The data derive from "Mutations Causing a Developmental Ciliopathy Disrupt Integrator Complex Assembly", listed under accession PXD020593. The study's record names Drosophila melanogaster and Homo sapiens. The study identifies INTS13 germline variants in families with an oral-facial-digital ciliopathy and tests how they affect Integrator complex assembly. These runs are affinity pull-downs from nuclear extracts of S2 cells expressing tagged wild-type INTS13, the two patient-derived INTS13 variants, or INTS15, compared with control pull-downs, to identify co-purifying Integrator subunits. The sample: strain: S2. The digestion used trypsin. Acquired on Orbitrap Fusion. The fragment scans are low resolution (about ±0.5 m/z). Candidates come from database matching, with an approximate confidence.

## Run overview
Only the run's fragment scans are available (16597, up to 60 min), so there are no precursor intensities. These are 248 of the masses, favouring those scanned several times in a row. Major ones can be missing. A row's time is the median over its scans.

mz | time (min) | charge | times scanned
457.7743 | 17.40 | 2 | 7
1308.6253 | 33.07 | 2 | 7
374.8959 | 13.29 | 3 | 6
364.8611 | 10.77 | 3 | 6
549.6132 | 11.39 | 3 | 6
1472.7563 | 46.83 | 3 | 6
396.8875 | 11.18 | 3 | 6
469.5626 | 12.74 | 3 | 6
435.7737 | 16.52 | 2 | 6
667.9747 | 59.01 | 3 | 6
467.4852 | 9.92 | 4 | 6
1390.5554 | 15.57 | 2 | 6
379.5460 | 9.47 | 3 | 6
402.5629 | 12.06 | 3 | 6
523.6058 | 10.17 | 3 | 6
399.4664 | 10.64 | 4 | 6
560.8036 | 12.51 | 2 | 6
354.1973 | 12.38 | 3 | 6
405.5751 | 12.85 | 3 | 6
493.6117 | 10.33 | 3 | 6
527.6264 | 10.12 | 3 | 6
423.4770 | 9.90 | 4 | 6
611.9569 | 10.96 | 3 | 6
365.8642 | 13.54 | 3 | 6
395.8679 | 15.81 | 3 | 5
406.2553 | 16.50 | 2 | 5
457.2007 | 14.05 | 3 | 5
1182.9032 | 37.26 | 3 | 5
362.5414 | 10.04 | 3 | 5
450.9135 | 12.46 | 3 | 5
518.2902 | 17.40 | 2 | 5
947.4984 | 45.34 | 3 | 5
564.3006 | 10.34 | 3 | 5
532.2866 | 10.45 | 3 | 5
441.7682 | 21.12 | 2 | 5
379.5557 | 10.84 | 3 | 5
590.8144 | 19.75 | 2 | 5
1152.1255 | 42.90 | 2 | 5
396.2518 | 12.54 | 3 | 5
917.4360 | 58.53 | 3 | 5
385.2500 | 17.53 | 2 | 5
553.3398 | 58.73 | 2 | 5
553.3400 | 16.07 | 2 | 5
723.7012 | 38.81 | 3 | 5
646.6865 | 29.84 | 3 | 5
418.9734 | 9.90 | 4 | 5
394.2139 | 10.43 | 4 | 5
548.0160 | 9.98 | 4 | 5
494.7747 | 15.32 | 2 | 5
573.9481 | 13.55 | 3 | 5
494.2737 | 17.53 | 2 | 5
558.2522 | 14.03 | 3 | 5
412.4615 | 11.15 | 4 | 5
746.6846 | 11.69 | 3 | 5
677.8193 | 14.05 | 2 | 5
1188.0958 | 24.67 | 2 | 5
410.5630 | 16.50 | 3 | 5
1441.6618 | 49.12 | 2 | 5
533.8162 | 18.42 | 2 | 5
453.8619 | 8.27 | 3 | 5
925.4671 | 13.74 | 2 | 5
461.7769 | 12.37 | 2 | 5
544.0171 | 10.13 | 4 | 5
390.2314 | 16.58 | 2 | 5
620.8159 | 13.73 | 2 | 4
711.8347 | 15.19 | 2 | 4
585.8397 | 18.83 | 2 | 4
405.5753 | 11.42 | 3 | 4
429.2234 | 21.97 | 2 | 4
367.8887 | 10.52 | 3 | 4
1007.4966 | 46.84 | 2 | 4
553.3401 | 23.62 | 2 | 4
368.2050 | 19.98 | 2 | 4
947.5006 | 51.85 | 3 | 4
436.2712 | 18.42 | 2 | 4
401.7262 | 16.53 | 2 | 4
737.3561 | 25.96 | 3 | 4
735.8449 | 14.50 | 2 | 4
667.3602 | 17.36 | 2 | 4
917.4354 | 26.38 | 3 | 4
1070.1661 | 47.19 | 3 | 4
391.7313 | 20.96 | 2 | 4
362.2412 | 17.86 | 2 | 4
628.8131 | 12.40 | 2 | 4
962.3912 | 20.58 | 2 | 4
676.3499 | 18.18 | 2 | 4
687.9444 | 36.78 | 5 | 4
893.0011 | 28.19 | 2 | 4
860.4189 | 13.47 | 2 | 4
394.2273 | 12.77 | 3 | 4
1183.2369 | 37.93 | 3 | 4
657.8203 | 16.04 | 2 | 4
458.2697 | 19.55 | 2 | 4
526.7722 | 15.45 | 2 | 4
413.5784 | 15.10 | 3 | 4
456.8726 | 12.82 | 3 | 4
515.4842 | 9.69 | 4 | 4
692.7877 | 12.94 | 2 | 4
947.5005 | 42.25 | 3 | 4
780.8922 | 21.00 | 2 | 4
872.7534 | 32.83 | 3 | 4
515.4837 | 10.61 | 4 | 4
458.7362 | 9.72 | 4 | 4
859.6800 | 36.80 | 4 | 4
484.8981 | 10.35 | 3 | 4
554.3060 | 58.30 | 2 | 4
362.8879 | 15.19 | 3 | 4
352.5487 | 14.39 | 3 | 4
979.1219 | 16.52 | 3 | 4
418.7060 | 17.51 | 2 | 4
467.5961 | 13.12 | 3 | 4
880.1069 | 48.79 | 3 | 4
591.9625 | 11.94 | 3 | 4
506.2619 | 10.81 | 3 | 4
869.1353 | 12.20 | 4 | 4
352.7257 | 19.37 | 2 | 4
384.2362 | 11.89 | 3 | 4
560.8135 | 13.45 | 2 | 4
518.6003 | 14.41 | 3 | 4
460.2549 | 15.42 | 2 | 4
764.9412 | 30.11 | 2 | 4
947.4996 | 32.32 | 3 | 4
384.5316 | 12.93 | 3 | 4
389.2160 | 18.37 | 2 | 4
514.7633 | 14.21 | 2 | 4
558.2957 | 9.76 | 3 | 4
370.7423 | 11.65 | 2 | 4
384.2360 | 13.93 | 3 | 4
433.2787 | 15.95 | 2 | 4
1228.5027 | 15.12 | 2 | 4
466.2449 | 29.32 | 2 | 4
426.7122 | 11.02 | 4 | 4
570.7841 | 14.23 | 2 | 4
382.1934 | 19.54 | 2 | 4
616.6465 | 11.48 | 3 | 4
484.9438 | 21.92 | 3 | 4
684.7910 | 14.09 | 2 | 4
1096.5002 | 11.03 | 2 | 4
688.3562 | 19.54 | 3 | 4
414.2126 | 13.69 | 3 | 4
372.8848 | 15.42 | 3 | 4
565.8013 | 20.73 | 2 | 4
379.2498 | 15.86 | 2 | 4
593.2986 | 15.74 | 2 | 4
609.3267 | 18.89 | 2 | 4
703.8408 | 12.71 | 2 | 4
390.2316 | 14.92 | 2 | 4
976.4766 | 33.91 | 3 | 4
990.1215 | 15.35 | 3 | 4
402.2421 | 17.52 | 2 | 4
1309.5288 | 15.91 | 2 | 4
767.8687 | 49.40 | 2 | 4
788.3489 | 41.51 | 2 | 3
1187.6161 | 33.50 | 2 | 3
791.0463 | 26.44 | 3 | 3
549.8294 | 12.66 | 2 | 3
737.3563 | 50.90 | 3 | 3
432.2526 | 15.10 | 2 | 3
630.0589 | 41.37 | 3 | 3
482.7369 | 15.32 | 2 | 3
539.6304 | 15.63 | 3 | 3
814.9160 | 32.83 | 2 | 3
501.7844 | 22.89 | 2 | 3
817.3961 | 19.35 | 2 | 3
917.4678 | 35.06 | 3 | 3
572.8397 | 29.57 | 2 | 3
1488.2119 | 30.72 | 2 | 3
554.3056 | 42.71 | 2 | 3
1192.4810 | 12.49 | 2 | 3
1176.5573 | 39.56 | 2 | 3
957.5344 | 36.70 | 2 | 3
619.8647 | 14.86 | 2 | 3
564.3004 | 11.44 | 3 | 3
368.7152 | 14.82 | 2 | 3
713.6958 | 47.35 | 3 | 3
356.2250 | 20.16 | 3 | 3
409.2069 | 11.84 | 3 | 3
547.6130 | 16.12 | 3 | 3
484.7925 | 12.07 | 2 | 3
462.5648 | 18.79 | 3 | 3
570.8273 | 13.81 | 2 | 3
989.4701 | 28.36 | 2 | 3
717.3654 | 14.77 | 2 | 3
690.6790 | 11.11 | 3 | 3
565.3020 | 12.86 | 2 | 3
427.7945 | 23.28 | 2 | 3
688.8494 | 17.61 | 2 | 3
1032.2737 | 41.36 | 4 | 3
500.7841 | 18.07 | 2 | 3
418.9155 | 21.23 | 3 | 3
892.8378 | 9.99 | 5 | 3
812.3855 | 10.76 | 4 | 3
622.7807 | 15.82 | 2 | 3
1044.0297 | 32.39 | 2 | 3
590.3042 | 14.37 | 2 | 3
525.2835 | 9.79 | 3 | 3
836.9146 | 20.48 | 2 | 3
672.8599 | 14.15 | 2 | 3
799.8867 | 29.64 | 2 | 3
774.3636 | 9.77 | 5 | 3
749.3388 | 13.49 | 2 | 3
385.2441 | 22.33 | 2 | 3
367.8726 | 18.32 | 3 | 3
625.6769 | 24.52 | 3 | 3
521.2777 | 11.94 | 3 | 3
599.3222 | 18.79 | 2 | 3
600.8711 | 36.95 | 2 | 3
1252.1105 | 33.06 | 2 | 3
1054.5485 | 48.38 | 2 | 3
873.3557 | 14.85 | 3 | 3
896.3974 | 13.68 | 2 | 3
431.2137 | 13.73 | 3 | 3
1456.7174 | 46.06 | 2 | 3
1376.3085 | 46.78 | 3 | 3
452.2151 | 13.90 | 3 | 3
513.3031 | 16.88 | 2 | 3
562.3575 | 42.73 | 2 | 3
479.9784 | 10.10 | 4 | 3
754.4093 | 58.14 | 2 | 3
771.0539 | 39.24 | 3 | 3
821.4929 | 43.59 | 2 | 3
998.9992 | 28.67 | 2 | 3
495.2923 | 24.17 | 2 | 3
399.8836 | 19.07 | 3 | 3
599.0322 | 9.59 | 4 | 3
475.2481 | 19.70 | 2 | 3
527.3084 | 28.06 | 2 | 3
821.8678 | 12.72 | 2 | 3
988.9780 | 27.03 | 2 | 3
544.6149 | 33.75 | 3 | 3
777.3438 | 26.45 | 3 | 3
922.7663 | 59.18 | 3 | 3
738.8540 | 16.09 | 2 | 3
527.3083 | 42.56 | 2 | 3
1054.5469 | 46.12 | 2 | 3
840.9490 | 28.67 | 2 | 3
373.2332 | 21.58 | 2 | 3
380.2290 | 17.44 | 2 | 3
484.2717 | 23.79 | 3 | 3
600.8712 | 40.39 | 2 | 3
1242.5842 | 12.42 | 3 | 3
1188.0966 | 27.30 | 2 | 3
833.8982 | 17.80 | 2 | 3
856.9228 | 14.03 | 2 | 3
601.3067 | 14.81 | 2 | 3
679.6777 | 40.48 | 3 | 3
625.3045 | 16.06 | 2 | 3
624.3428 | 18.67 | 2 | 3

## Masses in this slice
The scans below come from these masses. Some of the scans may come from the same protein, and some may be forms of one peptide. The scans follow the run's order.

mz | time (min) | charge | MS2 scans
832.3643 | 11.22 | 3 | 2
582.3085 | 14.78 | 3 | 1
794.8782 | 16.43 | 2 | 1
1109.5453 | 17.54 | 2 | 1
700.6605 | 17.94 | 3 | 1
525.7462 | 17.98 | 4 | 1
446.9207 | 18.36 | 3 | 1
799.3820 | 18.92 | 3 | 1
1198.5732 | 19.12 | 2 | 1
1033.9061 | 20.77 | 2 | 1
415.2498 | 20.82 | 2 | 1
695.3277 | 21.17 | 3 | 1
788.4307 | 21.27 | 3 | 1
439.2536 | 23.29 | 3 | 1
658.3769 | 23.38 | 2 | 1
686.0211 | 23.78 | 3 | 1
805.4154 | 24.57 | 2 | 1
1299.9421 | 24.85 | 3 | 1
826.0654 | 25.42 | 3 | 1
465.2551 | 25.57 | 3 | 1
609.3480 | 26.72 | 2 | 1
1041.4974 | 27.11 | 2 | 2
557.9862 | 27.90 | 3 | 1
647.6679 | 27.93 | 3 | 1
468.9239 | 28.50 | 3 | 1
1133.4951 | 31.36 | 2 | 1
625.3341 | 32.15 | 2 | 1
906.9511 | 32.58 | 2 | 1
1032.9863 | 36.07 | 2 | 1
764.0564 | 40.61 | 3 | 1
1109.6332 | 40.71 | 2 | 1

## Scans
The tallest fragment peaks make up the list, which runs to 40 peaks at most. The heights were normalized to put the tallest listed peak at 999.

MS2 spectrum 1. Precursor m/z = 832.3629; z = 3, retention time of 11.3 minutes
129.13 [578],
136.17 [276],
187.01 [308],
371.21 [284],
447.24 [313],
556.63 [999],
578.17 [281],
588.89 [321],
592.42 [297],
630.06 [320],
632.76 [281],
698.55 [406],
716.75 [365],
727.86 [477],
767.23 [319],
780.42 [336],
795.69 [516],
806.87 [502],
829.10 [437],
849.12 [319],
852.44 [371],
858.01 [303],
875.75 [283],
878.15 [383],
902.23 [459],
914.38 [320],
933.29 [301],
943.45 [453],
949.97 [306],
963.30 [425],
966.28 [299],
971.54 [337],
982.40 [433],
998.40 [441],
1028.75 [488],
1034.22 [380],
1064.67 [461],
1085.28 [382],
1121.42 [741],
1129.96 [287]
Plausible peptides:
#1 AMQPHSAQNM[Oxidation]YVSTGNNNSGNTR (60%)
#2 AM[Oxidation]QPHSAQNMYVSTGNNNSGNTR (30%)
Protein: Eukaryotic translation initiation factor 4G1, isoform A (eIF4G1, O61380)
Annotation for the leading candidate: 447.24: y4 | 933.29: y9 | 1121.42: y11 +ST | 966.28: y18++ | 1034.22: y10 or y19++ | 136.17: Imm-Y

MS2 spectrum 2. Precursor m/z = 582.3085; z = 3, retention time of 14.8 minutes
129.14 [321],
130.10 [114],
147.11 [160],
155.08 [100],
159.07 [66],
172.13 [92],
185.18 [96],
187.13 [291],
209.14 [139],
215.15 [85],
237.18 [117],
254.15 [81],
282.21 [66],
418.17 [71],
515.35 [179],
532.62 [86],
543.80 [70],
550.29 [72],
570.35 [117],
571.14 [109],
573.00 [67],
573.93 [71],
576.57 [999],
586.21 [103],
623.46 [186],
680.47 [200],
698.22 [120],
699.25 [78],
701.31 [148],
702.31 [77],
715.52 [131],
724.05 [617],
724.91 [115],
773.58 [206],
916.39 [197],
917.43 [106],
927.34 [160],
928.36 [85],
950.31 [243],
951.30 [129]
Plausible peptides:
#1 QAVSNSEISKDAPTGLK (99%)
Protein: Eukaryotic translation initiation factor 4G1, isoform A (eIF4G1, O61380)
Annotation: 147.11: y1 +K | 159.07: y3++ +GL | 418.17: y4 +T | 586.21: y6 +AP | 701.31: y7 +D | 623.46: y12++ | 680.47: y13++ +N | 724.05: y14++ +S | 773.58: y15++ +V | 129.14: y1-H2O | 282.21: b3-NH3 | 698.22: b7-H2O | 172.13: a2 | 515.35: y5 or y10++ | 916.39: b9 or y9 | 576.57: p-H2O+++ | 702.31: y7 isotope

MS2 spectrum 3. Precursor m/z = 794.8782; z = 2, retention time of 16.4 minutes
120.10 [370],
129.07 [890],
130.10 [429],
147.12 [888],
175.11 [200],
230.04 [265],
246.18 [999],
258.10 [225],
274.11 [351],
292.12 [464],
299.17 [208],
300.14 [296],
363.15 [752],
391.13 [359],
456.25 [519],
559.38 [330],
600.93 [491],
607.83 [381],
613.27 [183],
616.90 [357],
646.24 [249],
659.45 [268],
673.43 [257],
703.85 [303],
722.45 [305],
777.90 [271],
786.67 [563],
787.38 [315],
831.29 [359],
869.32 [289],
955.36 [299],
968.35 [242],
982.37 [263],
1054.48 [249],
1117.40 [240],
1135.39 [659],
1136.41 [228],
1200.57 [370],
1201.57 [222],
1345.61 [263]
Plausible peptides:
#1 DNSYKLESETFQK (90%)
Protein: Eukaryotic translation initiation factor 4G1, isoform A (eIF4G1, O61380)
Annotation: 147.12: y1 +K | 230.04: b2 +DN | 129.07: y1-H2O | 258.10: y2-NH3 | 299.17: b3-H2O | 300.14: b3-NH3 | 120.10: Imm-F

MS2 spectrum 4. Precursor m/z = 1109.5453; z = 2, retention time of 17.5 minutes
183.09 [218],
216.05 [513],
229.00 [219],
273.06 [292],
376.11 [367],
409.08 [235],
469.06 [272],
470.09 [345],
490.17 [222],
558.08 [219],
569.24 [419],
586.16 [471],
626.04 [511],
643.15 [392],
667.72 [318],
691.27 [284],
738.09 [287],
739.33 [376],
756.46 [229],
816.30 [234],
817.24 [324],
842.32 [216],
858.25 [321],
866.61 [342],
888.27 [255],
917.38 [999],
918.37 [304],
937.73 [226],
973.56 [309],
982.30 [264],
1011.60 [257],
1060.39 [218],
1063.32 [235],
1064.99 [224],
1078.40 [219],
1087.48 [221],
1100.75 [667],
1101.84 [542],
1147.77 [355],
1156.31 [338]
Plausible peptides:
#1 NTGVDVGLQSDSKPETTLNDK (99%)
Protein: Eukaryotic translation initiation factor 4G1, isoform A (eIF4G1, O61380)
Annotation: 376.11: y3 +NDK | 691.27: y6 +TTL | 917.38: y8 +PE | 667.72: y12++ | 817.24: y15++ +GLQ | 866.61: y16++ +V | 973.56: y18++ +VD | 216.05: b2 +NT | 273.06: b3 +G | 586.16: b6 +VDV | 643.15: b7 +G | 756.46: b8 +L | 469.06: b5-H2O | 470.09: b5-NH3 | 569.24: b6-NH3 | 739.33: b8-NH3 | 1100.75: p-H2O++ | 918.37: y8 isotope

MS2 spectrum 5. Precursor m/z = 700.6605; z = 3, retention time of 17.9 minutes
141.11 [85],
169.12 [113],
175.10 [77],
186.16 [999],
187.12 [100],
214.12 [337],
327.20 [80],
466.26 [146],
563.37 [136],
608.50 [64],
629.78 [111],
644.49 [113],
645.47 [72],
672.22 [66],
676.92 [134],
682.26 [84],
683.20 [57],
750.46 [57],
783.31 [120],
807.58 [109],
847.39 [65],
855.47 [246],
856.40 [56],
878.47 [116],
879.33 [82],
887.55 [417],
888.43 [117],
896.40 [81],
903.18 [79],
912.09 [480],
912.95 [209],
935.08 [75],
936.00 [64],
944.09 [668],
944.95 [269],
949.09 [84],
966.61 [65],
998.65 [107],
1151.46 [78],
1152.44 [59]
Plausible peptides:
#1 NVLC[Carbamidomethyl]NFHGM[Oxidation]DLTTDKYR (99%)
Protein: Small ribosomal subunit protein eS1 (RpS3A, P55830)
Annotation: 175.10: y1 +R | 466.26: y3 +KY | 682.26: y5 +TD | 783.31: y6 +T | 896.40: y7 +L | 608.50: y10++ +GM[Oxidation]D | 676.92: y11++ +H | 750.46: y12++ +F | 807.58: y13++ +N | 887.55: y14++ +C[Carbamidomethyl] | 944.09: y15++ +L | 629.78: y15+++ | 214.12: b2 +NV | 327.20: b3 +L | 935.08: y15-H2O++ | 186.16: a2 | 878.47: y14-H2O++ or y7-H2O

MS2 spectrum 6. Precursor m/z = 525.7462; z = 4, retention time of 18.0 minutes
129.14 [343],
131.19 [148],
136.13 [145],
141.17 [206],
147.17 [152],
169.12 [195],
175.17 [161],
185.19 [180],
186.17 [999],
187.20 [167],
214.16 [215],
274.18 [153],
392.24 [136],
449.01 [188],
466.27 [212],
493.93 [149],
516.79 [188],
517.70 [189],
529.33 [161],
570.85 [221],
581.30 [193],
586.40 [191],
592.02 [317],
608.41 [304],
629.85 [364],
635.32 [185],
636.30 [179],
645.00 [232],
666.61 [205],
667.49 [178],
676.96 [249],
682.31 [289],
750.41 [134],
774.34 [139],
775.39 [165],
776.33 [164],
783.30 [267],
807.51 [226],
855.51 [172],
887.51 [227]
The same neutral mass as scan 5, at another charge and at about the same time. Recurring here: that scan's y5, y6, y10++, y11++, y12++, y13++, y14++ and y15+++.
Plausible peptides:
#1 NVLC[Carbamidomethyl]NFHGM[Oxidation]DLTTDKYR (99%)
Protein: Small ribosomal subunit protein eS1 (RpS3A, P55830)
Annotation: 175.17: y1 +R | 466.27: y3 +KY | 581.30: y4 +D | 682.31: y5 +T | 783.30: y6 +T | 392.24: y6++ | 608.41: y10++ | 676.96: y11++ +H | 750.41: y12++ +F | 807.51: y13++ +N | 887.51: y14++ +C[Carbamidomethyl] | 592.02: y14+++ | 629.85: y15+++ +L | 214.16: b2 +NV | 186.17: a2 | 136.13: Imm-Y

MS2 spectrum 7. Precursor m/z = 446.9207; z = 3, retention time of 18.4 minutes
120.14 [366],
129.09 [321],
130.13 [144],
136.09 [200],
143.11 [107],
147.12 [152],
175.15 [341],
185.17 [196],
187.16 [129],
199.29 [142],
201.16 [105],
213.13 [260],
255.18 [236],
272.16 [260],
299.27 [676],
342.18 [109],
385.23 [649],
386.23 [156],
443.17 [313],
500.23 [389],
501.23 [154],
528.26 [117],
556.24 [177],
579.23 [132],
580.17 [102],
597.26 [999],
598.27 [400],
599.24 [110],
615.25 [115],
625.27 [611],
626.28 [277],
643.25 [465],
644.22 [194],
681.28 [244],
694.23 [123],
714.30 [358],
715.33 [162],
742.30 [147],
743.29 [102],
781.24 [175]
Plausible peptides:
#1 RNATISVPDIPR (99%)
Protein: LD07457p (Ankrd11, Q8T0E7)
Annotation: 175.15: y1 +R | 272.16: y2 +P | 385.23: y3 +I | 500.23: y4 +D | 597.26: y5 +P | 299.27: y5++ | 136.09: b2++ +RN | 342.18: b3 +A | 443.17: b4 +T | 556.24: b5 +I | 643.25: b6 +S | 742.30: b7 +V | 579.23: y5-H2O | 625.27: b6-H2O | 129.09: a1 | 528.26: a5 | 386.23: y3 isotope | 501.23: y4 isotope | 598.27: y5 isotope | 626.28: b6-H2O isotope | 644.22: b6 isotope

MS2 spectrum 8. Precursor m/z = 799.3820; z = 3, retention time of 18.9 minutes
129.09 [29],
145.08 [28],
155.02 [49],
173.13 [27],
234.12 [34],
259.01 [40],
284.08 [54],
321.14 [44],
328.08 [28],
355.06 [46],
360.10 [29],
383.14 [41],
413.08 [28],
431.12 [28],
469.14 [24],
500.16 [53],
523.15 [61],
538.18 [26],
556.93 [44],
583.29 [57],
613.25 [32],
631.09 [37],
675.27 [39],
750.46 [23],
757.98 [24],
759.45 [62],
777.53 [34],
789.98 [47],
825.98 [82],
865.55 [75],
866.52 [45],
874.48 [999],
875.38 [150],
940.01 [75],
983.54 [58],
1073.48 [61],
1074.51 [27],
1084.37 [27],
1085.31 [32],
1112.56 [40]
Plausible peptides:
#1 ATEESMPPNQTHPNLLISDSSK (99%)
Protein: Eukaryotic translation initiation factor 4G1, isoform A (eIF4G1, O61380)
Annotation: 234.12: y2 +SK | 321.14: y3 +S | 523.15: y5 +SD | 1073.48: y10 | 777.53: y14++ | 825.98: y15++ +P | 874.48: y16++ +P | 940.01: y17++ +M | 983.54: y18++ +S | 1112.56: y20++ +EE | 173.13: b2 +AT | 431.12: b4 +EE | 1085.31: b10 | 129.09: y1-H2O | 155.02: b2-H2O | 284.08: b3-H2O | 413.08: b4-H2O | 500.16: b5-H2O | 631.09: b6-H2O | 145.08: a2 | 1074.51: y10 isotope

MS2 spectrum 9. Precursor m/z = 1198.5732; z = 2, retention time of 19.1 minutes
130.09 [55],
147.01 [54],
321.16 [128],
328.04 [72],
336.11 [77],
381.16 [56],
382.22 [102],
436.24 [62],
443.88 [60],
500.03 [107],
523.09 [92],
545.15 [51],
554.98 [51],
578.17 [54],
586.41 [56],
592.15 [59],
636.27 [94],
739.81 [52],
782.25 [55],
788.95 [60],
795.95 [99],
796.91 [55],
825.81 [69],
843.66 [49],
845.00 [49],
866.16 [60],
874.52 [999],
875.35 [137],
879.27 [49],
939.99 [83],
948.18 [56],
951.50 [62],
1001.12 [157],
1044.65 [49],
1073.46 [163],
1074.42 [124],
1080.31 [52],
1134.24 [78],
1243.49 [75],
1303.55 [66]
Same neutral mass as scan 8, at another charge and at about the same time. The peaks in common include scan 8's y3, y5, y10, y15++, y16++ and y17++.
Plausible peptides:
#1 ATEESMPPNQTHPNLLISDSSK (90%)
Protein: Eukaryotic translation initiation factor 4G1, isoform A (eIF4G1, O61380)
Annotation: 147.01: y1 +K | 321.16: y3 +SS | 436.24: y4 +D | 523.09: y5 +S | 636.27: y6 +I | 1073.46: y10 | 825.81: y15++ | 874.52: y16++ +P | 939.99: y17++ +M | 130.09: y1-NH3 | 500.03: b5-H2O | 1074.42: y10 isotope

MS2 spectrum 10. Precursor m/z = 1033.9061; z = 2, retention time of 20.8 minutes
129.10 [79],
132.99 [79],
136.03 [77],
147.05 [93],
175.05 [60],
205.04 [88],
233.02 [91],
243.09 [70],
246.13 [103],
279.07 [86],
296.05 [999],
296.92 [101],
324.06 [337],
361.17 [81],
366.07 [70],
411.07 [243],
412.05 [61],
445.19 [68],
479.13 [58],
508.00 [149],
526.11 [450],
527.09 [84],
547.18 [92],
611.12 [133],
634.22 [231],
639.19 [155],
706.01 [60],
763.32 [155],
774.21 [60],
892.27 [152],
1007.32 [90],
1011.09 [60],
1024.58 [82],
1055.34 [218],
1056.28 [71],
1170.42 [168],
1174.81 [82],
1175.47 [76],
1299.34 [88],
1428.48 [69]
Plausible peptides:
#1 C[Carbamidomethyl]YSDIEEDYEESGEDVK (99%)
Protein: LD07457p (Ankrd11, Q8T0E7)
Annotation: 147.05: y1 +K | 246.13: y2 +V | 361.17: y3 +D | 547.18: y5 +GE | 634.22: y6 +S | 763.32: y7 +E | 892.27: y8 +E | 1055.34: y9 +Y | 1170.42: y10 +D | 1299.34: y11 +E | 1428.48: y12 +E | 324.06: b2 +C[Carbamidomethyl]Y | 411.07: b3 +S | 526.11: b4 +D | 639.19: b5 +I | 1175.47: b9 | 129.10: y1-H2O | 508.00: b4-H2O | 132.99: a1 | 296.05: a2 | 611.12: a5 | 136.03: Imm-Y | 412.05: b3 isotope | 527.09: b4 isotope | 1056.28: y9 isotope

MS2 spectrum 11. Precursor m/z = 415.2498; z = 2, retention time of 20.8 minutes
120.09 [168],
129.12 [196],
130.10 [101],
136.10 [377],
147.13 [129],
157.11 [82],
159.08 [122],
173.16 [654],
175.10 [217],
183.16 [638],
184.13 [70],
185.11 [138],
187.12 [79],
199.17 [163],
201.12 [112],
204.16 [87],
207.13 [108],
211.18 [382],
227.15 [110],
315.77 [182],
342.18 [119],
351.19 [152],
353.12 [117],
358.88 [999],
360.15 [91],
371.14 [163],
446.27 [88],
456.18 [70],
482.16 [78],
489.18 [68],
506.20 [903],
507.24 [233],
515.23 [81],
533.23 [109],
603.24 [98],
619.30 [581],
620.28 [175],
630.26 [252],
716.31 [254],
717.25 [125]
Plausible peptides:
#1 LPIFPSR (99%)
Protein: V-type proton ATPase subunit D 1 (Vha36-1, Q9V7D2) (or a close relative)
Annotation: 175.10: y1 +R | 506.20: y4 +FPS | 619.30: y5 +I | 716.31: y6 +P | 358.88: y6++ | 211.18: b2 +LP | 157.11: y1-H2O | 489.18: y4-NH3 | 183.16: a2 | 120.09: Imm-F | 507.24: y4 isotope | 620.28: y5 isotope | 717.25: y6 isotope

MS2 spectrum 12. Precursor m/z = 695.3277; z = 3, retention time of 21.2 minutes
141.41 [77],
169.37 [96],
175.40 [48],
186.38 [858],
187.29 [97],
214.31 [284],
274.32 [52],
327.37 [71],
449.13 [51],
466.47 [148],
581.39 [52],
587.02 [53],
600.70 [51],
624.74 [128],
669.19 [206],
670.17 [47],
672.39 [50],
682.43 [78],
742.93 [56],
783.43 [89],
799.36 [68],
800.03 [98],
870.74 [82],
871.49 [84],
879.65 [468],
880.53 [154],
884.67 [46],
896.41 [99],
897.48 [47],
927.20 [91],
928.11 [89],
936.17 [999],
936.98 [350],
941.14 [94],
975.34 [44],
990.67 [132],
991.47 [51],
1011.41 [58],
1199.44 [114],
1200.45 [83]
Against scan 6, the neutral mass is about 15.99 Da lighter. Shared peaks include scan 6's b2, y1, y3, y4, y5 and y6. Shifted by that mass, divided by the ion's charge: scan 6's y10++ to 600.70, y11++ to 669.19, y13++ to 799.36, y14++ to 879.65, y15+++ to 624.74.
Plausible peptides:
#1 NVLC[Carbamidomethyl]NFHGMDLTTDKYR (99%)
Protein: Small ribosomal subunit protein eS1 (RpS3A, P55830)
Annotation: 175.40: y1 +R | 466.47: y3 +KY | 581.39: y4 +D | 682.43: y5 +T | 783.43: y6 +T | 896.41: y7 +L | 1011.41: y8 +D | 1199.44: y10 +GM | 600.70: y10++ | 669.19: y11++ +H | 799.36: y13++ +NF | 879.65: y14++ +C[Carbamidomethyl] | 936.17: y15++ +L | 624.74: y15+++ | 214.31: b2 +NV | 327.37: b3 +L | 870.74: y14-H2O++ | 927.20: y15-H2O++ | 186.38: a2 | 897.48: y7 isotope | 1200.45: y10 isotope

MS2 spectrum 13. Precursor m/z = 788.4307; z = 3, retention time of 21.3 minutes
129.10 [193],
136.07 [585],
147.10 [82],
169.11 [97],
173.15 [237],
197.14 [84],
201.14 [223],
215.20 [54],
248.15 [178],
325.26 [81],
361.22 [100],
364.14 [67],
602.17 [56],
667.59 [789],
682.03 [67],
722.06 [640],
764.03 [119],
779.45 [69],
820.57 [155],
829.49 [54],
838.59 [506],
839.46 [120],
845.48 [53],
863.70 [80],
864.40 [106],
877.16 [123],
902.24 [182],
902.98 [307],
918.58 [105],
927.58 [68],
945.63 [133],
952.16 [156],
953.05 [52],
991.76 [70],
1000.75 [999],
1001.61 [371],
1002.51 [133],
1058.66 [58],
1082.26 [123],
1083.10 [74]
Plausible peptides:
#1 SLYPVKPRPPQGYNEYLLTK (99%)
Protein: LD07457p (Ankrd11, Q8T0E7)
Annotation: 147.10: y1 +K | 248.15: y2 +T | 361.22: y3 +L | 838.59: y14++ | 902.98: y15++ +K | 602.17: y15+++ | 952.16: y16++ +V | 1000.75: y17++ +P | 667.59: y17+++ | 1082.26: y18++ +Y | 722.06: y18+++ | 201.14: b2 +SL | 364.14: b3 +Y | 864.40: b15++ | 945.63: b16++ +Y | 1058.66: b18++ +LL | 129.10: y1-H2O | 829.49: y14-H2O++ | 991.76: y17-H2O++ | 173.15: a2 | 136.07: Imm-Y

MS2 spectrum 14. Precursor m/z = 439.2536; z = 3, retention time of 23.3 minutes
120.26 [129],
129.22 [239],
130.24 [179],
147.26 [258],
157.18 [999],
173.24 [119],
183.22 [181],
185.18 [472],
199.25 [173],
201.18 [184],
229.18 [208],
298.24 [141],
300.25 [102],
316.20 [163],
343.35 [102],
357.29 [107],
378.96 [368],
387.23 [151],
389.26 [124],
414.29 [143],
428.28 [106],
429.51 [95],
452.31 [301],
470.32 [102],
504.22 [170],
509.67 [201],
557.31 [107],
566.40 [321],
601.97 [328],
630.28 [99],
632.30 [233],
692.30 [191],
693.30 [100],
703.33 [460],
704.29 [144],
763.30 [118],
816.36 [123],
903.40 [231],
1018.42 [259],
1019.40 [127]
Plausible peptides:
#1 LALDSIAKDIEK (99%)
Protein: Small ribosomal subunit protein eS1 (RpS3A, P55830)
Annotation: 147.26: y1 +K | 389.26: y3 +IE | 504.22: y4 +D | 632.30: y5 +K | 703.33: y6 +A | 816.36: y7 +I | 903.40: y8 +S | 452.31: y8++ | 1018.42: y9 +D | 509.67: y9++ | 566.40: y10++ +L | 601.97: y11++ +A | 185.18: b2 +LA | 298.24: b3 +L | 557.31: y10-H2O++ | 157.18: a2 | 704.29: y6 isotope | 1019.40: y9 isotope

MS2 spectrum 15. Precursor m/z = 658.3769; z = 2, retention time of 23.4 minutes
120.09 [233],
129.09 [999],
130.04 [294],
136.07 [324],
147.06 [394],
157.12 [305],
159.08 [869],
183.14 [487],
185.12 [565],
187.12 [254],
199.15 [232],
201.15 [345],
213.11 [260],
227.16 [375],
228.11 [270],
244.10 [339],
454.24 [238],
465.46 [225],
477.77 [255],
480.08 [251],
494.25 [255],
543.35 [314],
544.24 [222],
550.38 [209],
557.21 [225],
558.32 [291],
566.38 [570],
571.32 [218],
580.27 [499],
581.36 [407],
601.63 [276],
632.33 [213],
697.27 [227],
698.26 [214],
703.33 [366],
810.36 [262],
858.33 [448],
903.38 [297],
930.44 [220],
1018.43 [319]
Same neutral mass as scan 14, at another charge and at about the same time. The peaks in common include that scan's b2, y1, y5, y6, y8, y9 and y10++.
Plausible peptides:
#1 LALDSIAKDIEK (99%)
Protein: Small ribosomal subunit protein eS1 (RpS3A, P55830)
Annotation: 147.06: y1 +K | 632.33: y5 | 703.33: y6 +A | 903.38: y8 +SI | 1018.43: y9 +D | 566.38: y10++ +L | 185.12: b2 +LA | 129.09: y1-H2O | 557.21: y10-H2O++ | 157.12: a2

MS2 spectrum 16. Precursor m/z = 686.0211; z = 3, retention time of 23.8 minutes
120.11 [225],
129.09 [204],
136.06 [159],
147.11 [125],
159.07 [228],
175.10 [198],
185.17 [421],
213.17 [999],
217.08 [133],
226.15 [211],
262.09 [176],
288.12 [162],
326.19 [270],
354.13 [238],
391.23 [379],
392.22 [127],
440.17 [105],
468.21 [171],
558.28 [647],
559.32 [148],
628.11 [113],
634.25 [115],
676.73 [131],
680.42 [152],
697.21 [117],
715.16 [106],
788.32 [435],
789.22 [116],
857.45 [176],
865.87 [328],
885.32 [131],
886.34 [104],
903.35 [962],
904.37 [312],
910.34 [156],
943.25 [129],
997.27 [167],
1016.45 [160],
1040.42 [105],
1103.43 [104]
Plausible peptides:
#1 IVIPQQNC[Carbamidomethyl]SIDTEGNVLR (99%)
Protein: LD07457p (Ankrd11, Q8T0E7)
Annotation: 175.10: y1 +R | 288.12: y2 +L | 558.28: y5 +GNV | 788.32: y7 +TE | 903.35: y8 +D | 1016.45: y9 +I | 1103.43: y10 +S | 865.87: y15++ | 213.17: b2 +IV | 326.19: b3 +I | 1040.42: b9 | 185.17: a2 | 885.32: b16++ or y8-H2O | 559.32: y5 isotope | 789.22: y7 isotope | 904.37: y8 isotope

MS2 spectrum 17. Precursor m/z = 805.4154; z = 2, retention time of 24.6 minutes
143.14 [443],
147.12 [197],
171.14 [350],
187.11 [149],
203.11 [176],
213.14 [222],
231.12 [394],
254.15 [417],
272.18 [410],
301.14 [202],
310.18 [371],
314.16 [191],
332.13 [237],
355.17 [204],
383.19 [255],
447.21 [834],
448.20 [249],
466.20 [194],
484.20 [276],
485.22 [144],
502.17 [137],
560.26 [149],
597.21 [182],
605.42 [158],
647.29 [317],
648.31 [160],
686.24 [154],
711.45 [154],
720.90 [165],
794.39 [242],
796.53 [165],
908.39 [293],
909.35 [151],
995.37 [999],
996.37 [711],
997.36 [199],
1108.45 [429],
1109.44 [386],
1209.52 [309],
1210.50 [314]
Plausible peptides:
#1 GLTETLSNFSIHYK (99%)
Protein: Eukaryotic translation initiation factor 4G1, isoform A (eIF4G1, O61380)
Annotation: 147.12: y1 +K | 310.18: y2 +Y | 447.21: y3 +H | 560.26: y4 +I | 647.29: y5 +S | 794.39: y6 +F | 908.39: y7 +N | 995.37: y8 +S | 1108.45: y9 +L | 1209.52: y10 +T | 605.42: y10++ | 171.14: b2 +GL | 272.18: b3 +T | 502.17: b5 +ET | 711.45: y12-H2O++ | 254.15: b3-H2O | 383.19: b4-H2O | 484.20: b5-H2O | 597.21: b6-H2O | 143.14: a2 | 796.53: p-H2O++ | 448.20: y3 isotope | 648.31: y5 isotope | 909.35: y7 isotope | 996.37: y8 isotope

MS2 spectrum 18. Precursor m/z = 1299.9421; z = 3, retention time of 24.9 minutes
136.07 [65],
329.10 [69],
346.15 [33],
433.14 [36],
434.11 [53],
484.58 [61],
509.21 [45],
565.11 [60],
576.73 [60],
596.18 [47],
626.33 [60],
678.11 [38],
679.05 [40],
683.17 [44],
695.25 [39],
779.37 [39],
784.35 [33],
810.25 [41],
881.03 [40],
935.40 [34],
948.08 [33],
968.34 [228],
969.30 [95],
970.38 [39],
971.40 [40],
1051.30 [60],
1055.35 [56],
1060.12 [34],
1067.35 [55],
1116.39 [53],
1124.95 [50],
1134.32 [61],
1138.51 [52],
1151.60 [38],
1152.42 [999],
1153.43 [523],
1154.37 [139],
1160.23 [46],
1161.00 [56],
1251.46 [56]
Plausible peptides:
#1 LSYSNMTSSPIPQGHQFDQEAITNVPSPSTSSTSSSK (90%)
Protein: LD07457p (Ankrd11, Q8T0E7)
Annotation: 509.21: y5 | 596.18: y6 +S | 683.17: y7 +S | 784.35: y8 +T | 968.34: y10 +PS | 484.58: y10++ | 1055.35: y11 +S | 1152.42: y12 +P | 576.73: y12++ | 1251.46: y13 +V | 626.33: y13++ | 565.11: b5 | 971.40: b9 | 1060.12: b19++ | 1134.32: y12-H2O | 346.15: b3-H2O | 433.14: b4-H2O | 678.11: b6-H2O | 136.07: Imm-Y | 969.30: y10 isotope | 1153.43: y12 isotope

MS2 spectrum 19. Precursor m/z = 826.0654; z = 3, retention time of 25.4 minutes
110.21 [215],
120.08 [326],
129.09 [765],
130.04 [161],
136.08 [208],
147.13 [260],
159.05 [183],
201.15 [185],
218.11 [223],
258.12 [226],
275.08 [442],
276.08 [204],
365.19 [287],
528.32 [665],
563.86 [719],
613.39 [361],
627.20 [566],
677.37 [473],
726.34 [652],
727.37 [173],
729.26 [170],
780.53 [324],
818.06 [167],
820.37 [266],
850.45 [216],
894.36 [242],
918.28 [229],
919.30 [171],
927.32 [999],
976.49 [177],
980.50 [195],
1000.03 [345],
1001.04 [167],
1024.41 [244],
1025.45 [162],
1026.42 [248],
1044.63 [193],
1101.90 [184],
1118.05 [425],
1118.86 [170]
Plausible peptides:
#1 HHNEAESLHAVQVMDWNIFAK (99%)
Protein: LD07457p (Ankrd11, Q8T0E7)
Annotation: 147.13: y1 +K | 218.11: y2 +A | 365.19: y3 +F | 1024.41: y8 | 1044.63: y18++ | 1101.90: y19++ +N | 275.08: b2 +HH | 918.28: b8 | 528.32: b9++ +H | 563.86: b10++ +A | 613.39: b11++ +V | 677.37: b12++ +Q | 1000.03: b17++ | 129.09: y1-H2O | 201.15: y2-NH3 | 820.37: p-H2O+++ | 120.08: Imm-F | 159.05: Imm-W | 919.30: b8 isotope | 1025.45: y8 isotope

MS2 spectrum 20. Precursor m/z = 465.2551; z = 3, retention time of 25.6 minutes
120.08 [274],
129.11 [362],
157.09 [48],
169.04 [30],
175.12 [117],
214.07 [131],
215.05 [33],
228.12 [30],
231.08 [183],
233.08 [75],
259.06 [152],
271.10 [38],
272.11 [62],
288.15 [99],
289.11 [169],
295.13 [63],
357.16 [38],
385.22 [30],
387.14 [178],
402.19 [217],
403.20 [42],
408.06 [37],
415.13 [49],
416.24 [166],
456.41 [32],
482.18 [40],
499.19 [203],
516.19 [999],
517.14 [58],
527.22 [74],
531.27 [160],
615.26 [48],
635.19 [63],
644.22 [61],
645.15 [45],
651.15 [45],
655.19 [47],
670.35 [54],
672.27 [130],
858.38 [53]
Plausible peptides:
#1 FM[Oxidation]LQDVIDLRK (90%)
Protein: Eukaryotic translation initiation factor 4G1, isoform A (eIF4G1, O61380)
Annotation: 416.24: y3 +LRK | 531.27: y4 +D | 644.22: y5 +I | 858.38: y7 +DV | 295.13: b2 +FM[Oxidation] | 408.06: b3 +L | 651.15: b5 +QD | 129.11: y1-H2O | 120.08: Imm-F

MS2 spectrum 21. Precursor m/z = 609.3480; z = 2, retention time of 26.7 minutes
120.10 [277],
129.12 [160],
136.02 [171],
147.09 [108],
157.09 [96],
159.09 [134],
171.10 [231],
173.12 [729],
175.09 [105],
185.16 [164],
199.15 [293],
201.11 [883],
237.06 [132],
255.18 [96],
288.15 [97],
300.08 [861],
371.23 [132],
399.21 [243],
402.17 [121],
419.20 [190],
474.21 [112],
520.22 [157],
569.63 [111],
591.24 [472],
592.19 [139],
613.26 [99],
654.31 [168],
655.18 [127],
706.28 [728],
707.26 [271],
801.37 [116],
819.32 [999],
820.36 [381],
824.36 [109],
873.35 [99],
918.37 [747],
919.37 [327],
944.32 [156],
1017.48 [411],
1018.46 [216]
Plausible peptides:
#1 SLATRRNFPR (30%)
#2 SLVELREMLK (20%)
#3 other (50%)
Annotation for the leading candidate: 175.09: y1 +R | 419.20: y3 +FP | 1017.48: y8 | 201.11: b2 +SL | 157.09: y1-H2O | 402.17: y3-NH3 | 173.12: a2 | 255.18: y2-NH3 or b3-NH3 | 120.10: Imm-F | 1018.46: y8 isotope

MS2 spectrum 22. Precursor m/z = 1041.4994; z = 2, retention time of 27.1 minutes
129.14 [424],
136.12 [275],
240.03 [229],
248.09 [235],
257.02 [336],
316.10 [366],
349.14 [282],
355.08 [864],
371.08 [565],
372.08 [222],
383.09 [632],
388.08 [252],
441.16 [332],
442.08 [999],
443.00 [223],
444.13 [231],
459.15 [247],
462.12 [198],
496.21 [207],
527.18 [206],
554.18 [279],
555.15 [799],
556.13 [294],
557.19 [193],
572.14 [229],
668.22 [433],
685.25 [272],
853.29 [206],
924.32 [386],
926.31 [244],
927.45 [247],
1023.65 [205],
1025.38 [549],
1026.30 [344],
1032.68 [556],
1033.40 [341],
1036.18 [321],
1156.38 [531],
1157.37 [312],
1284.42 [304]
Plausible peptides:
#1 QQMALLIQMTANSSTDSSR (99%)
Protein: LD07457p (Ankrd11, Q8T0E7)
Annotation: 349.14: y3 +SSR | 853.29: y8 | 924.32: y9 +A | 1025.38: y10 +T | 1156.38: y11 +M | 1284.42: y12 +Q | 257.02: b2 +QQ | 388.08: b3 +M | 459.15: b4 +A | 572.14: b5 +L | 685.25: b6 +L | 926.31: b8 +IQ | 240.03: b2-NH3 | 371.08: b3-NH3 | 441.16: b4-H2O | 442.08: b4-NH3 | 554.18: b5-H2O | 555.15: b5-NH3 | 668.22: b6-NH3 | 1032.68: p-H2O++ | 1033.40: p-NH3++ | 443.00: b4-NH3 isotope | 556.13: b5-NH3 isotope | 1026.30: y10 isotope | 1157.37: y11 isotope

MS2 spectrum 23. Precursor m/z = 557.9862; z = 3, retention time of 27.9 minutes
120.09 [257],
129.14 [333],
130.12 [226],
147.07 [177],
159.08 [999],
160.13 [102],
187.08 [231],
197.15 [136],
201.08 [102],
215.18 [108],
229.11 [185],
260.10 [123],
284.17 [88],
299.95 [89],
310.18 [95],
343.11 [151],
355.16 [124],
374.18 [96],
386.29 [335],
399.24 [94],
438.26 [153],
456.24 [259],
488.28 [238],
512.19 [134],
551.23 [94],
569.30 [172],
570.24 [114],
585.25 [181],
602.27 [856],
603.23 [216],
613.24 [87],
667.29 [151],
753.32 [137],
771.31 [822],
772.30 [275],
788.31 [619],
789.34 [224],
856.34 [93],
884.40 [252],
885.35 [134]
Plausible peptides:
#1 KILTISDLWNNNLK (99%)
Protein: Eukaryotic translation initiation factor 4G1, isoform A (eIF4G1, O61380)
Annotation: 147.07: y1 +K | 260.10: y2 +L | 374.18: y3 +N | 488.28: y4 +N | 602.27: y5 +N | 788.31: y6 +W | 355.16: b3 +KIL | 456.24: b4 +T | 569.30: b5 +I | 771.31: b7 +SD | 386.29: b7++ | 129.14: y1-H2O | 585.25: y5-NH3 | 438.26: b4-H2O | 884.40: b8 or y7-NH3 | 159.08: Imm-W | 603.23: y5 isotope | 789.34: y6 isotope

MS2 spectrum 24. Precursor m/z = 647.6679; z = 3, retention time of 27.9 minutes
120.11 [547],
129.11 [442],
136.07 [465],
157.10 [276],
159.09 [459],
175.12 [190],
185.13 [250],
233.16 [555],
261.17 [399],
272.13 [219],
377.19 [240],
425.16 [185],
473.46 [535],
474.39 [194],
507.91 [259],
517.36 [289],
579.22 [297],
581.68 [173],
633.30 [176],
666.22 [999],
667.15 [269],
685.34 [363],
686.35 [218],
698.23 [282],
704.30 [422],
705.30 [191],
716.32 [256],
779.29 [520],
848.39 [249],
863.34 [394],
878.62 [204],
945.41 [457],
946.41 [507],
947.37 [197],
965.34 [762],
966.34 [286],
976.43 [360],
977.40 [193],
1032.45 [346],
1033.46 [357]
Plausible peptides:
#1 KMGGLTQFIWISSDTTR (99%)
Protein: Eukaryotic translation initiation factor 4G1, isoform A (eIF4G1, O61380)
Annotation: 175.12: y1 +R | 377.19: y3 +TT | 579.22: y5 +SD | 666.22: y6 +S | 779.29: y7 +I | 965.34: y8 +W | 716.32: b7 | 863.34: b8 +F | 976.43: b9 +I | 581.68: b10++ +W | 157.10: y1-H2O | 698.23: b7-H2O | 120.11: Imm-F | 159.09: Imm-W | 667.15: y6 isotope | 966.34: y8 isotope | 977.40: b9 isotope

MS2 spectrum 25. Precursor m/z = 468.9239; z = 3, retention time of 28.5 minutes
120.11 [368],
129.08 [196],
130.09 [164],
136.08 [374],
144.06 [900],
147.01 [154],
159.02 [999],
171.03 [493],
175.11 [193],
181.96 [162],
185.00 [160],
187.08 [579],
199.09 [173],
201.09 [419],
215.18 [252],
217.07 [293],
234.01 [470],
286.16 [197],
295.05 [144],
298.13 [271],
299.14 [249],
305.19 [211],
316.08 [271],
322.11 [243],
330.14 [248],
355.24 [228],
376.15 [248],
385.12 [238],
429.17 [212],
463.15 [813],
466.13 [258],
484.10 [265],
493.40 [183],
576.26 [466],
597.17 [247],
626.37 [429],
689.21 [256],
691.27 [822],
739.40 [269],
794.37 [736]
Plausible peptides:
#1 SVVSEIVDLSAASK (99%)
Protein: Eukaryotic translation initiation factor 4G1, isoform A (eIF4G1, O61380)
Annotation: 147.01: y1 +K | 234.01: y2 +S | 305.19: y3 +A | 376.15: y4 +A | 463.15: y5 +S | 576.26: y6 +L | 691.27: y7 +D | 187.08: b2 +SV | 286.16: b3 +V | 129.08: y1-H2O | 217.07: y2-NH3 | 484.10: b5-H2O | 597.17: b6-H2O | 159.02: a2

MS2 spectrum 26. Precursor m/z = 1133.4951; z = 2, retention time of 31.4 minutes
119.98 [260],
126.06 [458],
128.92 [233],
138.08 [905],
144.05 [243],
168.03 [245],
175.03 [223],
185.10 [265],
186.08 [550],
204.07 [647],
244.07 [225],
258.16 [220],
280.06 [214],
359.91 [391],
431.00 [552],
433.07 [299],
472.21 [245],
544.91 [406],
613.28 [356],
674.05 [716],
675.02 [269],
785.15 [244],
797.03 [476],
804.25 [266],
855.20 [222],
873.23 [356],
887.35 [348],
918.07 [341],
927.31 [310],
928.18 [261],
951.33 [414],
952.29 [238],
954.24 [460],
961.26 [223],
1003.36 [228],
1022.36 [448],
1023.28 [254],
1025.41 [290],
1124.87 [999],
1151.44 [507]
Plausible peptides:
#1 C[Pyro-carbamidomethyl]TDANEKAELEAFLEEEER (70%)
#2 other (30%)
Protein: Eukaryotic translation initiation factor 4G1, isoform A (eIF4G1, O61380), if the peptide is right
Annotation: 175.03: y1 +R | 433.07: y3 +EE | 804.25: y6 +LEE | 951.33: y7 +F | 1022.36: y8 +A | 1151.44: y9 +E | 797.03: y13++ | 954.24: y16++ +ANE | 359.91: b3 +C[Pyro-carbamidomethyl]TD | 431.00: b4 +A | 544.91: b5 +N | 674.05: b6 +E | 873.23: b8 +KA | 785.15: b7-NH3 | 855.20: b8-H2O | 1124.87: p-H2O++ | 119.98: Imm-F | 675.02: b6 isotope | 952.29: y7 isotope | 1023.28: y8 isotope

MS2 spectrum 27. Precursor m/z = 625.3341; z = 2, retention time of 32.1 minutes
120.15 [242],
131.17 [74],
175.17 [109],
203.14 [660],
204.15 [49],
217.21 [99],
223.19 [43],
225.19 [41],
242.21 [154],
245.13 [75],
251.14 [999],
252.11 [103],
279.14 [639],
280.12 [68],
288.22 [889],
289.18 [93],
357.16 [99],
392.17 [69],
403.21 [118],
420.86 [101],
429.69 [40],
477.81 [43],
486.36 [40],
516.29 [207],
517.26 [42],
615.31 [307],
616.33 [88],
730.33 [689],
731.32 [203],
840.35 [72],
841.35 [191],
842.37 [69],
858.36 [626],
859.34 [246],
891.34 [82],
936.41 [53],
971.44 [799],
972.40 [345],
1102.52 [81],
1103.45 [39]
Plausible peptides:
#1 FMLQDVIDLR (99%)
Protein: Eukaryotic translation initiation factor 4G1, isoform A (eIF4G1, O61380) (or a close relative)
Annotation: 175.17: y1 +R | 288.22: y2 +L | 403.21: y3 +D | 516.29: y4 +I | 615.31: y5 +V | 730.33: y6 +D | 858.36: y7 +Q | 429.69: y7++ | 971.44: y8 +L | 486.36: y8++ | 1102.52: y9 +M | 279.14: b2 +FM | 392.17: b3 +L | 840.35: y7-H2O | 841.35: y7-NH3 | 420.86: y7-H2O++ | 251.14: a2 | 517.26: y4 isotope | 731.32: y6 isotope | 842.37: y7-NH3 isotope | 859.34: y7 isotope | 972.40: y8 isotope | 1103.45: y9 isotope

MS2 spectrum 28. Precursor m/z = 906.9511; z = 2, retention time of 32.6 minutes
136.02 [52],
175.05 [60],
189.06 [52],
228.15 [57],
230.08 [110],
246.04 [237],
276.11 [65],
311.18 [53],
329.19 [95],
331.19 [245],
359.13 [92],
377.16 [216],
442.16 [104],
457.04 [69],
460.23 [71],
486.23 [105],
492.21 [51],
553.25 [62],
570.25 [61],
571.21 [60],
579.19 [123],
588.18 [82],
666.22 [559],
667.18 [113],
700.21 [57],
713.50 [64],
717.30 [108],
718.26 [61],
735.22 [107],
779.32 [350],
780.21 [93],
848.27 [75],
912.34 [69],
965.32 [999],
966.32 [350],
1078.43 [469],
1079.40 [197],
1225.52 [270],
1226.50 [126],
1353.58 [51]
Against scan 24, the neutral mass is about 128.09 Da lighter. The peaks in common include scan 24's y1, y3, y5, y6, y7 and y8. Shifted by that mass: that scan's b7 to 588.18 (b6 here), b8 to 735.22 (b7 here), b9 to 848.27 (b8 here).
Plausible peptides:
#1 MGGLTQFIWISSDTTR (99%)
Protein: Eukaryotic translation initiation factor 4G1, isoform A (eIF4G1, O61380)
Annotation: 175.05: y1 +R | 276.11: y2 +T | 377.16: y3 +T | 492.21: y4 +D | 579.19: y5 +S | 666.22: y6 +S | 779.32: y7 +I | 965.32: y8 +W | 1078.43: y9 +I | 1225.52: y10 +F | 1353.58: y11 +Q | 189.06: b2 +MG | 246.04: b3 +G | 359.13: b4 +L | 460.23: b5 +T | 588.18: b6 +Q | 735.22: b7 +F | 848.27: b8 +I | 228.15: b3-H2O | 442.16: b5-H2O | 570.25: b6-H2O | 717.30: b7-H2O | 331.19: a4 | 667.18: y6 isotope | 780.21: y7 isotope | 966.32: y8 isotope | 1079.40: y9 isotope | 1226.50: y10 isotope

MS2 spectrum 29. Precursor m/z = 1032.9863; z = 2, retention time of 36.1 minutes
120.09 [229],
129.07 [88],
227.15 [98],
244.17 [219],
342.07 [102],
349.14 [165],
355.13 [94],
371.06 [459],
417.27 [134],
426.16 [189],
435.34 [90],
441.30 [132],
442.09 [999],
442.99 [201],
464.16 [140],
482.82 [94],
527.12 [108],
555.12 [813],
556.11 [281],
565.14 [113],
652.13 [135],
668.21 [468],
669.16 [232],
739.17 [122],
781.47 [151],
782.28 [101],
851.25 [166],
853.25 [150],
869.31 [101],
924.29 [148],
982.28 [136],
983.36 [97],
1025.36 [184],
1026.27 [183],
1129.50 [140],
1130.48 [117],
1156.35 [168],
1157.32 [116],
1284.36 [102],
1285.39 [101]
Against scan 22, the neutral mass is about 17.03 Da lighter. The peaks in common include scan 22's y3, y8, y9, y10, y11 and y12. Moved by the same mass: that scan's b3 to 371.06, b4 to 442.09, b5 to 555.12, b6 to 668.21.
Plausible peptides:
#1 [Gln->pyro-Glu]-QQMALLIQMTANSSTDSSR (99%)
Protein: LD07457p (Ankrd11, Q8T0E7)
Annotation: 349.14: y3 +SSR | 464.16: y4 +D | 565.14: y5 +T | 652.13: y6 +S | 739.17: y7 +S | 853.25: y8 +N | 924.29: y9 +A | 1025.36: y10 +T | 1156.35: y11 +M | 1284.36: y12 +Q | 371.06: b3 +[Gln->pyro-Glu]-QQM | 442.09: b4 +A | 555.12: b5 +L | 668.21: b6 +L | 781.47: b7 +I | 527.12: a5 | 442.99: b4 isotope | 556.11: b5 isotope | 669.16: b6 isotope | 1157.32: y11 isotope | 1285.39: y12 isotope

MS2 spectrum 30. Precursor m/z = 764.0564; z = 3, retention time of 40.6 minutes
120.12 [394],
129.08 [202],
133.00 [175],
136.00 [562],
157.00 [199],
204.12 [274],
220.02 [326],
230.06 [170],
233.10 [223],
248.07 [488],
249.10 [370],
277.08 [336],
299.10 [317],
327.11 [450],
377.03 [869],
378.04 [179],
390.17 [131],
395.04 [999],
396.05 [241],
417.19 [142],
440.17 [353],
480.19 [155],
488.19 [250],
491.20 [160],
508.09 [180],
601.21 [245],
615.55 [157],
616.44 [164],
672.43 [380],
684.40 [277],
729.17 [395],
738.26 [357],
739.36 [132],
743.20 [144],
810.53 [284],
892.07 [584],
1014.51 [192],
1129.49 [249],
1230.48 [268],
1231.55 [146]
Plausible peptides:
#1 C[Carbamidomethyl]SFIYYILTDYLHLANVGK (99%)
Protein: Eukaryotic translation initiation factor 4G1, isoform A (eIF4G1, O61380)
Annotation: 204.12: y2 +GK | 417.19: y4 +NV | 488.19: y5 +A | 601.21: y6 +L | 738.26: y7 +H | 1014.51: y9 +YL | 1129.49: y10 +D | 1230.48: y11 +T | 615.55: y11++ | 672.43: y12++ +L | 729.17: y13++ +I | 810.53: y14++ +Y | 892.07: y15++ +Y | 248.07: b2 +C[Carbamidomethyl]S | 395.04: b3 +F | 508.09: b4 +I | 129.08: y1-H2O | 230.06: b2-H2O | 133.00: a1 | 220.02: a2 | 377.03: b3-H2O or y10+++ | 480.19: a4 or y13-H2O+++ | 120.12: Imm-F | 136.00: Imm-Y | 396.05: b3 isotope | 739.36: y7 isotope | 1231.55: y11 isotope

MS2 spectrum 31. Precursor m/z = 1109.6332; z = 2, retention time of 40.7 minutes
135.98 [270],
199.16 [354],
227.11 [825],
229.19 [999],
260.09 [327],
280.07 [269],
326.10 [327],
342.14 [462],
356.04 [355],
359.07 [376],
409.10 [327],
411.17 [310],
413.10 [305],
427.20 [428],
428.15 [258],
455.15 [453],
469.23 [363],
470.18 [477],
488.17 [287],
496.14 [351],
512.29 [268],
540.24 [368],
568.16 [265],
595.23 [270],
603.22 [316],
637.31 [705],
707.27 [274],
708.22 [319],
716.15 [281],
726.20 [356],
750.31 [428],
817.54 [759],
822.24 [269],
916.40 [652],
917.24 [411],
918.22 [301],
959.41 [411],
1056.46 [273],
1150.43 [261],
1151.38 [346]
Plausible peptides:
#1 LLVELASLQTSFVTLDEVIK (99%)
Protein: V-type proton ATPase subunit D 1 (Vha36-1, Q9V7D2)
Annotation: 260.09: y2 +IK | 359.07: y3 +V | 488.17: y4 +E | 603.22: y5 +D | 716.15: y6 +L | 817.54: y7 +T | 916.40: y8 +V | 1150.43: y10 +SF | 227.11: b2 +LL | 326.10: b3 +V | 455.15: b4 +E | 568.16: b5 +L | 726.20: b7 +AS | 708.22: b7-H2O | 199.16: a2 | 427.20: a4 | 540.24: a5 | 917.24: y8 isotope

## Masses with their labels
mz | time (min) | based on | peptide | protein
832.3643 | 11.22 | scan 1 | AMQPHSAQNM[Oxidation]YVSTGNNNSGNTR (site uncertain) | eIF4G1
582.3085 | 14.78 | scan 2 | QAVSNSEISKDAPTGLK | eIF4G1
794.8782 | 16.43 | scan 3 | DNSYKLESETFQK | eIF4G1
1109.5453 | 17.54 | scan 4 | NTGVDVGLQSDSKPETTLNDK | eIF4G1
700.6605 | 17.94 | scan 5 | NVLC[Carbamidomethyl]NFHGM[Oxidation]DLTTDKYR | RpS3A
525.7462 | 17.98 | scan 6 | NVLC[Carbamidomethyl]NFHGM[Oxidation]DLTTDKYR | RpS3A
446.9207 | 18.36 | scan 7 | RNATISVPDIPR | Ankrd11
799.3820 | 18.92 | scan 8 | ATEESMPPNQTHPNLLISDSSK | eIF4G1
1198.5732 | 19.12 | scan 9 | ATEESMPPNQTHPNLLISDSSK | eIF4G1
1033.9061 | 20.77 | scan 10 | C[Carbamidomethyl]YSDIEEDYEESGEDVK | Ankrd11
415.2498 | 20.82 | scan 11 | LPIFPSR | Vha36-1 (or a close relative)
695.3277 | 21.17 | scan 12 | NVLC[Carbamidomethyl]NFHGMDLTTDKYR | RpS3A
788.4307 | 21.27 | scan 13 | SLYPVKPRPPQGYNEYLLTK | Ankrd11
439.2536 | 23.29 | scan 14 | LALDSIAKDIEK | RpS3A
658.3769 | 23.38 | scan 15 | LALDSIAKDIEK | RpS3A
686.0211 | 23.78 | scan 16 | IVIPQQNC[Carbamidomethyl]SIDTEGNVLR | Ankrd11
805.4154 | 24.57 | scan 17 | GLTETLSNFSIHYK | eIF4G1
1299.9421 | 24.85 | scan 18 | LSYSNMTSSPIPQGHQFDQEAITNVPSPSTSSTSSSK | Ankrd11
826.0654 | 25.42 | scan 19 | HHNEAESLHAVQVMDWNIFAK | Ankrd11
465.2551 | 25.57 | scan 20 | FM[Oxidation]LQDVIDLRK | eIF4G1
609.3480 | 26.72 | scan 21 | SLATRRNFPR (only a guess) | -
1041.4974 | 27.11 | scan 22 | QQMALLIQMTANSSTDSSR | Ankrd11
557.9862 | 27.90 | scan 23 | KILTISDLWNNNLK | eIF4G1
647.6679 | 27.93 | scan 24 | KMGGLTQFIWISSDTTR | eIF4G1
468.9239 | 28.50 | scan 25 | SVVSEIVDLSAASK | eIF4G1
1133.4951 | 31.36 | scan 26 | C[Pyro-carbamidomethyl]TDANEKAELEAFLEEEER (uncertain) | eIF4G1, if the peptide is right
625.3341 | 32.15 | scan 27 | FMLQDVIDLR | eIF4G1 (or a close relative)
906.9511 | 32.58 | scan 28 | MGGLTQFIWISSDTTR | eIF4G1
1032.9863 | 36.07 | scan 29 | [Gln->pyro-Glu]-QQMALLIQMTANSSTDSSR | Ankrd11
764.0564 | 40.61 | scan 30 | C[Carbamidomethyl]SFIYYILTDYLHLANVGK | eIF4G1
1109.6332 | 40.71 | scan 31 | LLVELASLQTSFVTLDEVIK | Vha36-1

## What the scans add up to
- Scans 1, 2, 3, 4, 8, 9, 17, 20, 23, 24, 25, 27, 28 and 30: 13 peptides of Eukaryotic translation initiation factor 4G1, isoform A (eIF4G1, O61380). These scans cover residues 17-39, 373-394, 397-413, 565-585, 987-997, 1137-1153, 1311-1324, 1343-1361, 1421-1434 and 1551-1577 of its 1666 residues. 1 of the peptides could also come from a close relative. Scan 26 may belong here too.
- Scans 5, 6, 12, 14 and 15: 2 peptides of Small ribosomal subunit protein eS1 (RpS3A, P55830). These scans cover residues 98-114 and 191-202 of its 268 residues.
- Scans 7, 10, 13, 16, 18, 19, 22 and 29: 7 peptides of LD07457p (Ankrd11, Q8T0E7). These scans cover residues 30-48, 106-122, 210-227, 336-372, 439-458, 465-476 and 590-610 of its 640 residues.
- Scans 11 and 31: 2 peptides of V-type proton ATPase subunit D 1 (Vha36-1, Q9V7D2). These scans cover residues 7-13 and 144-163 of its 246 residues. 1 of the peptides could also come from a close relative.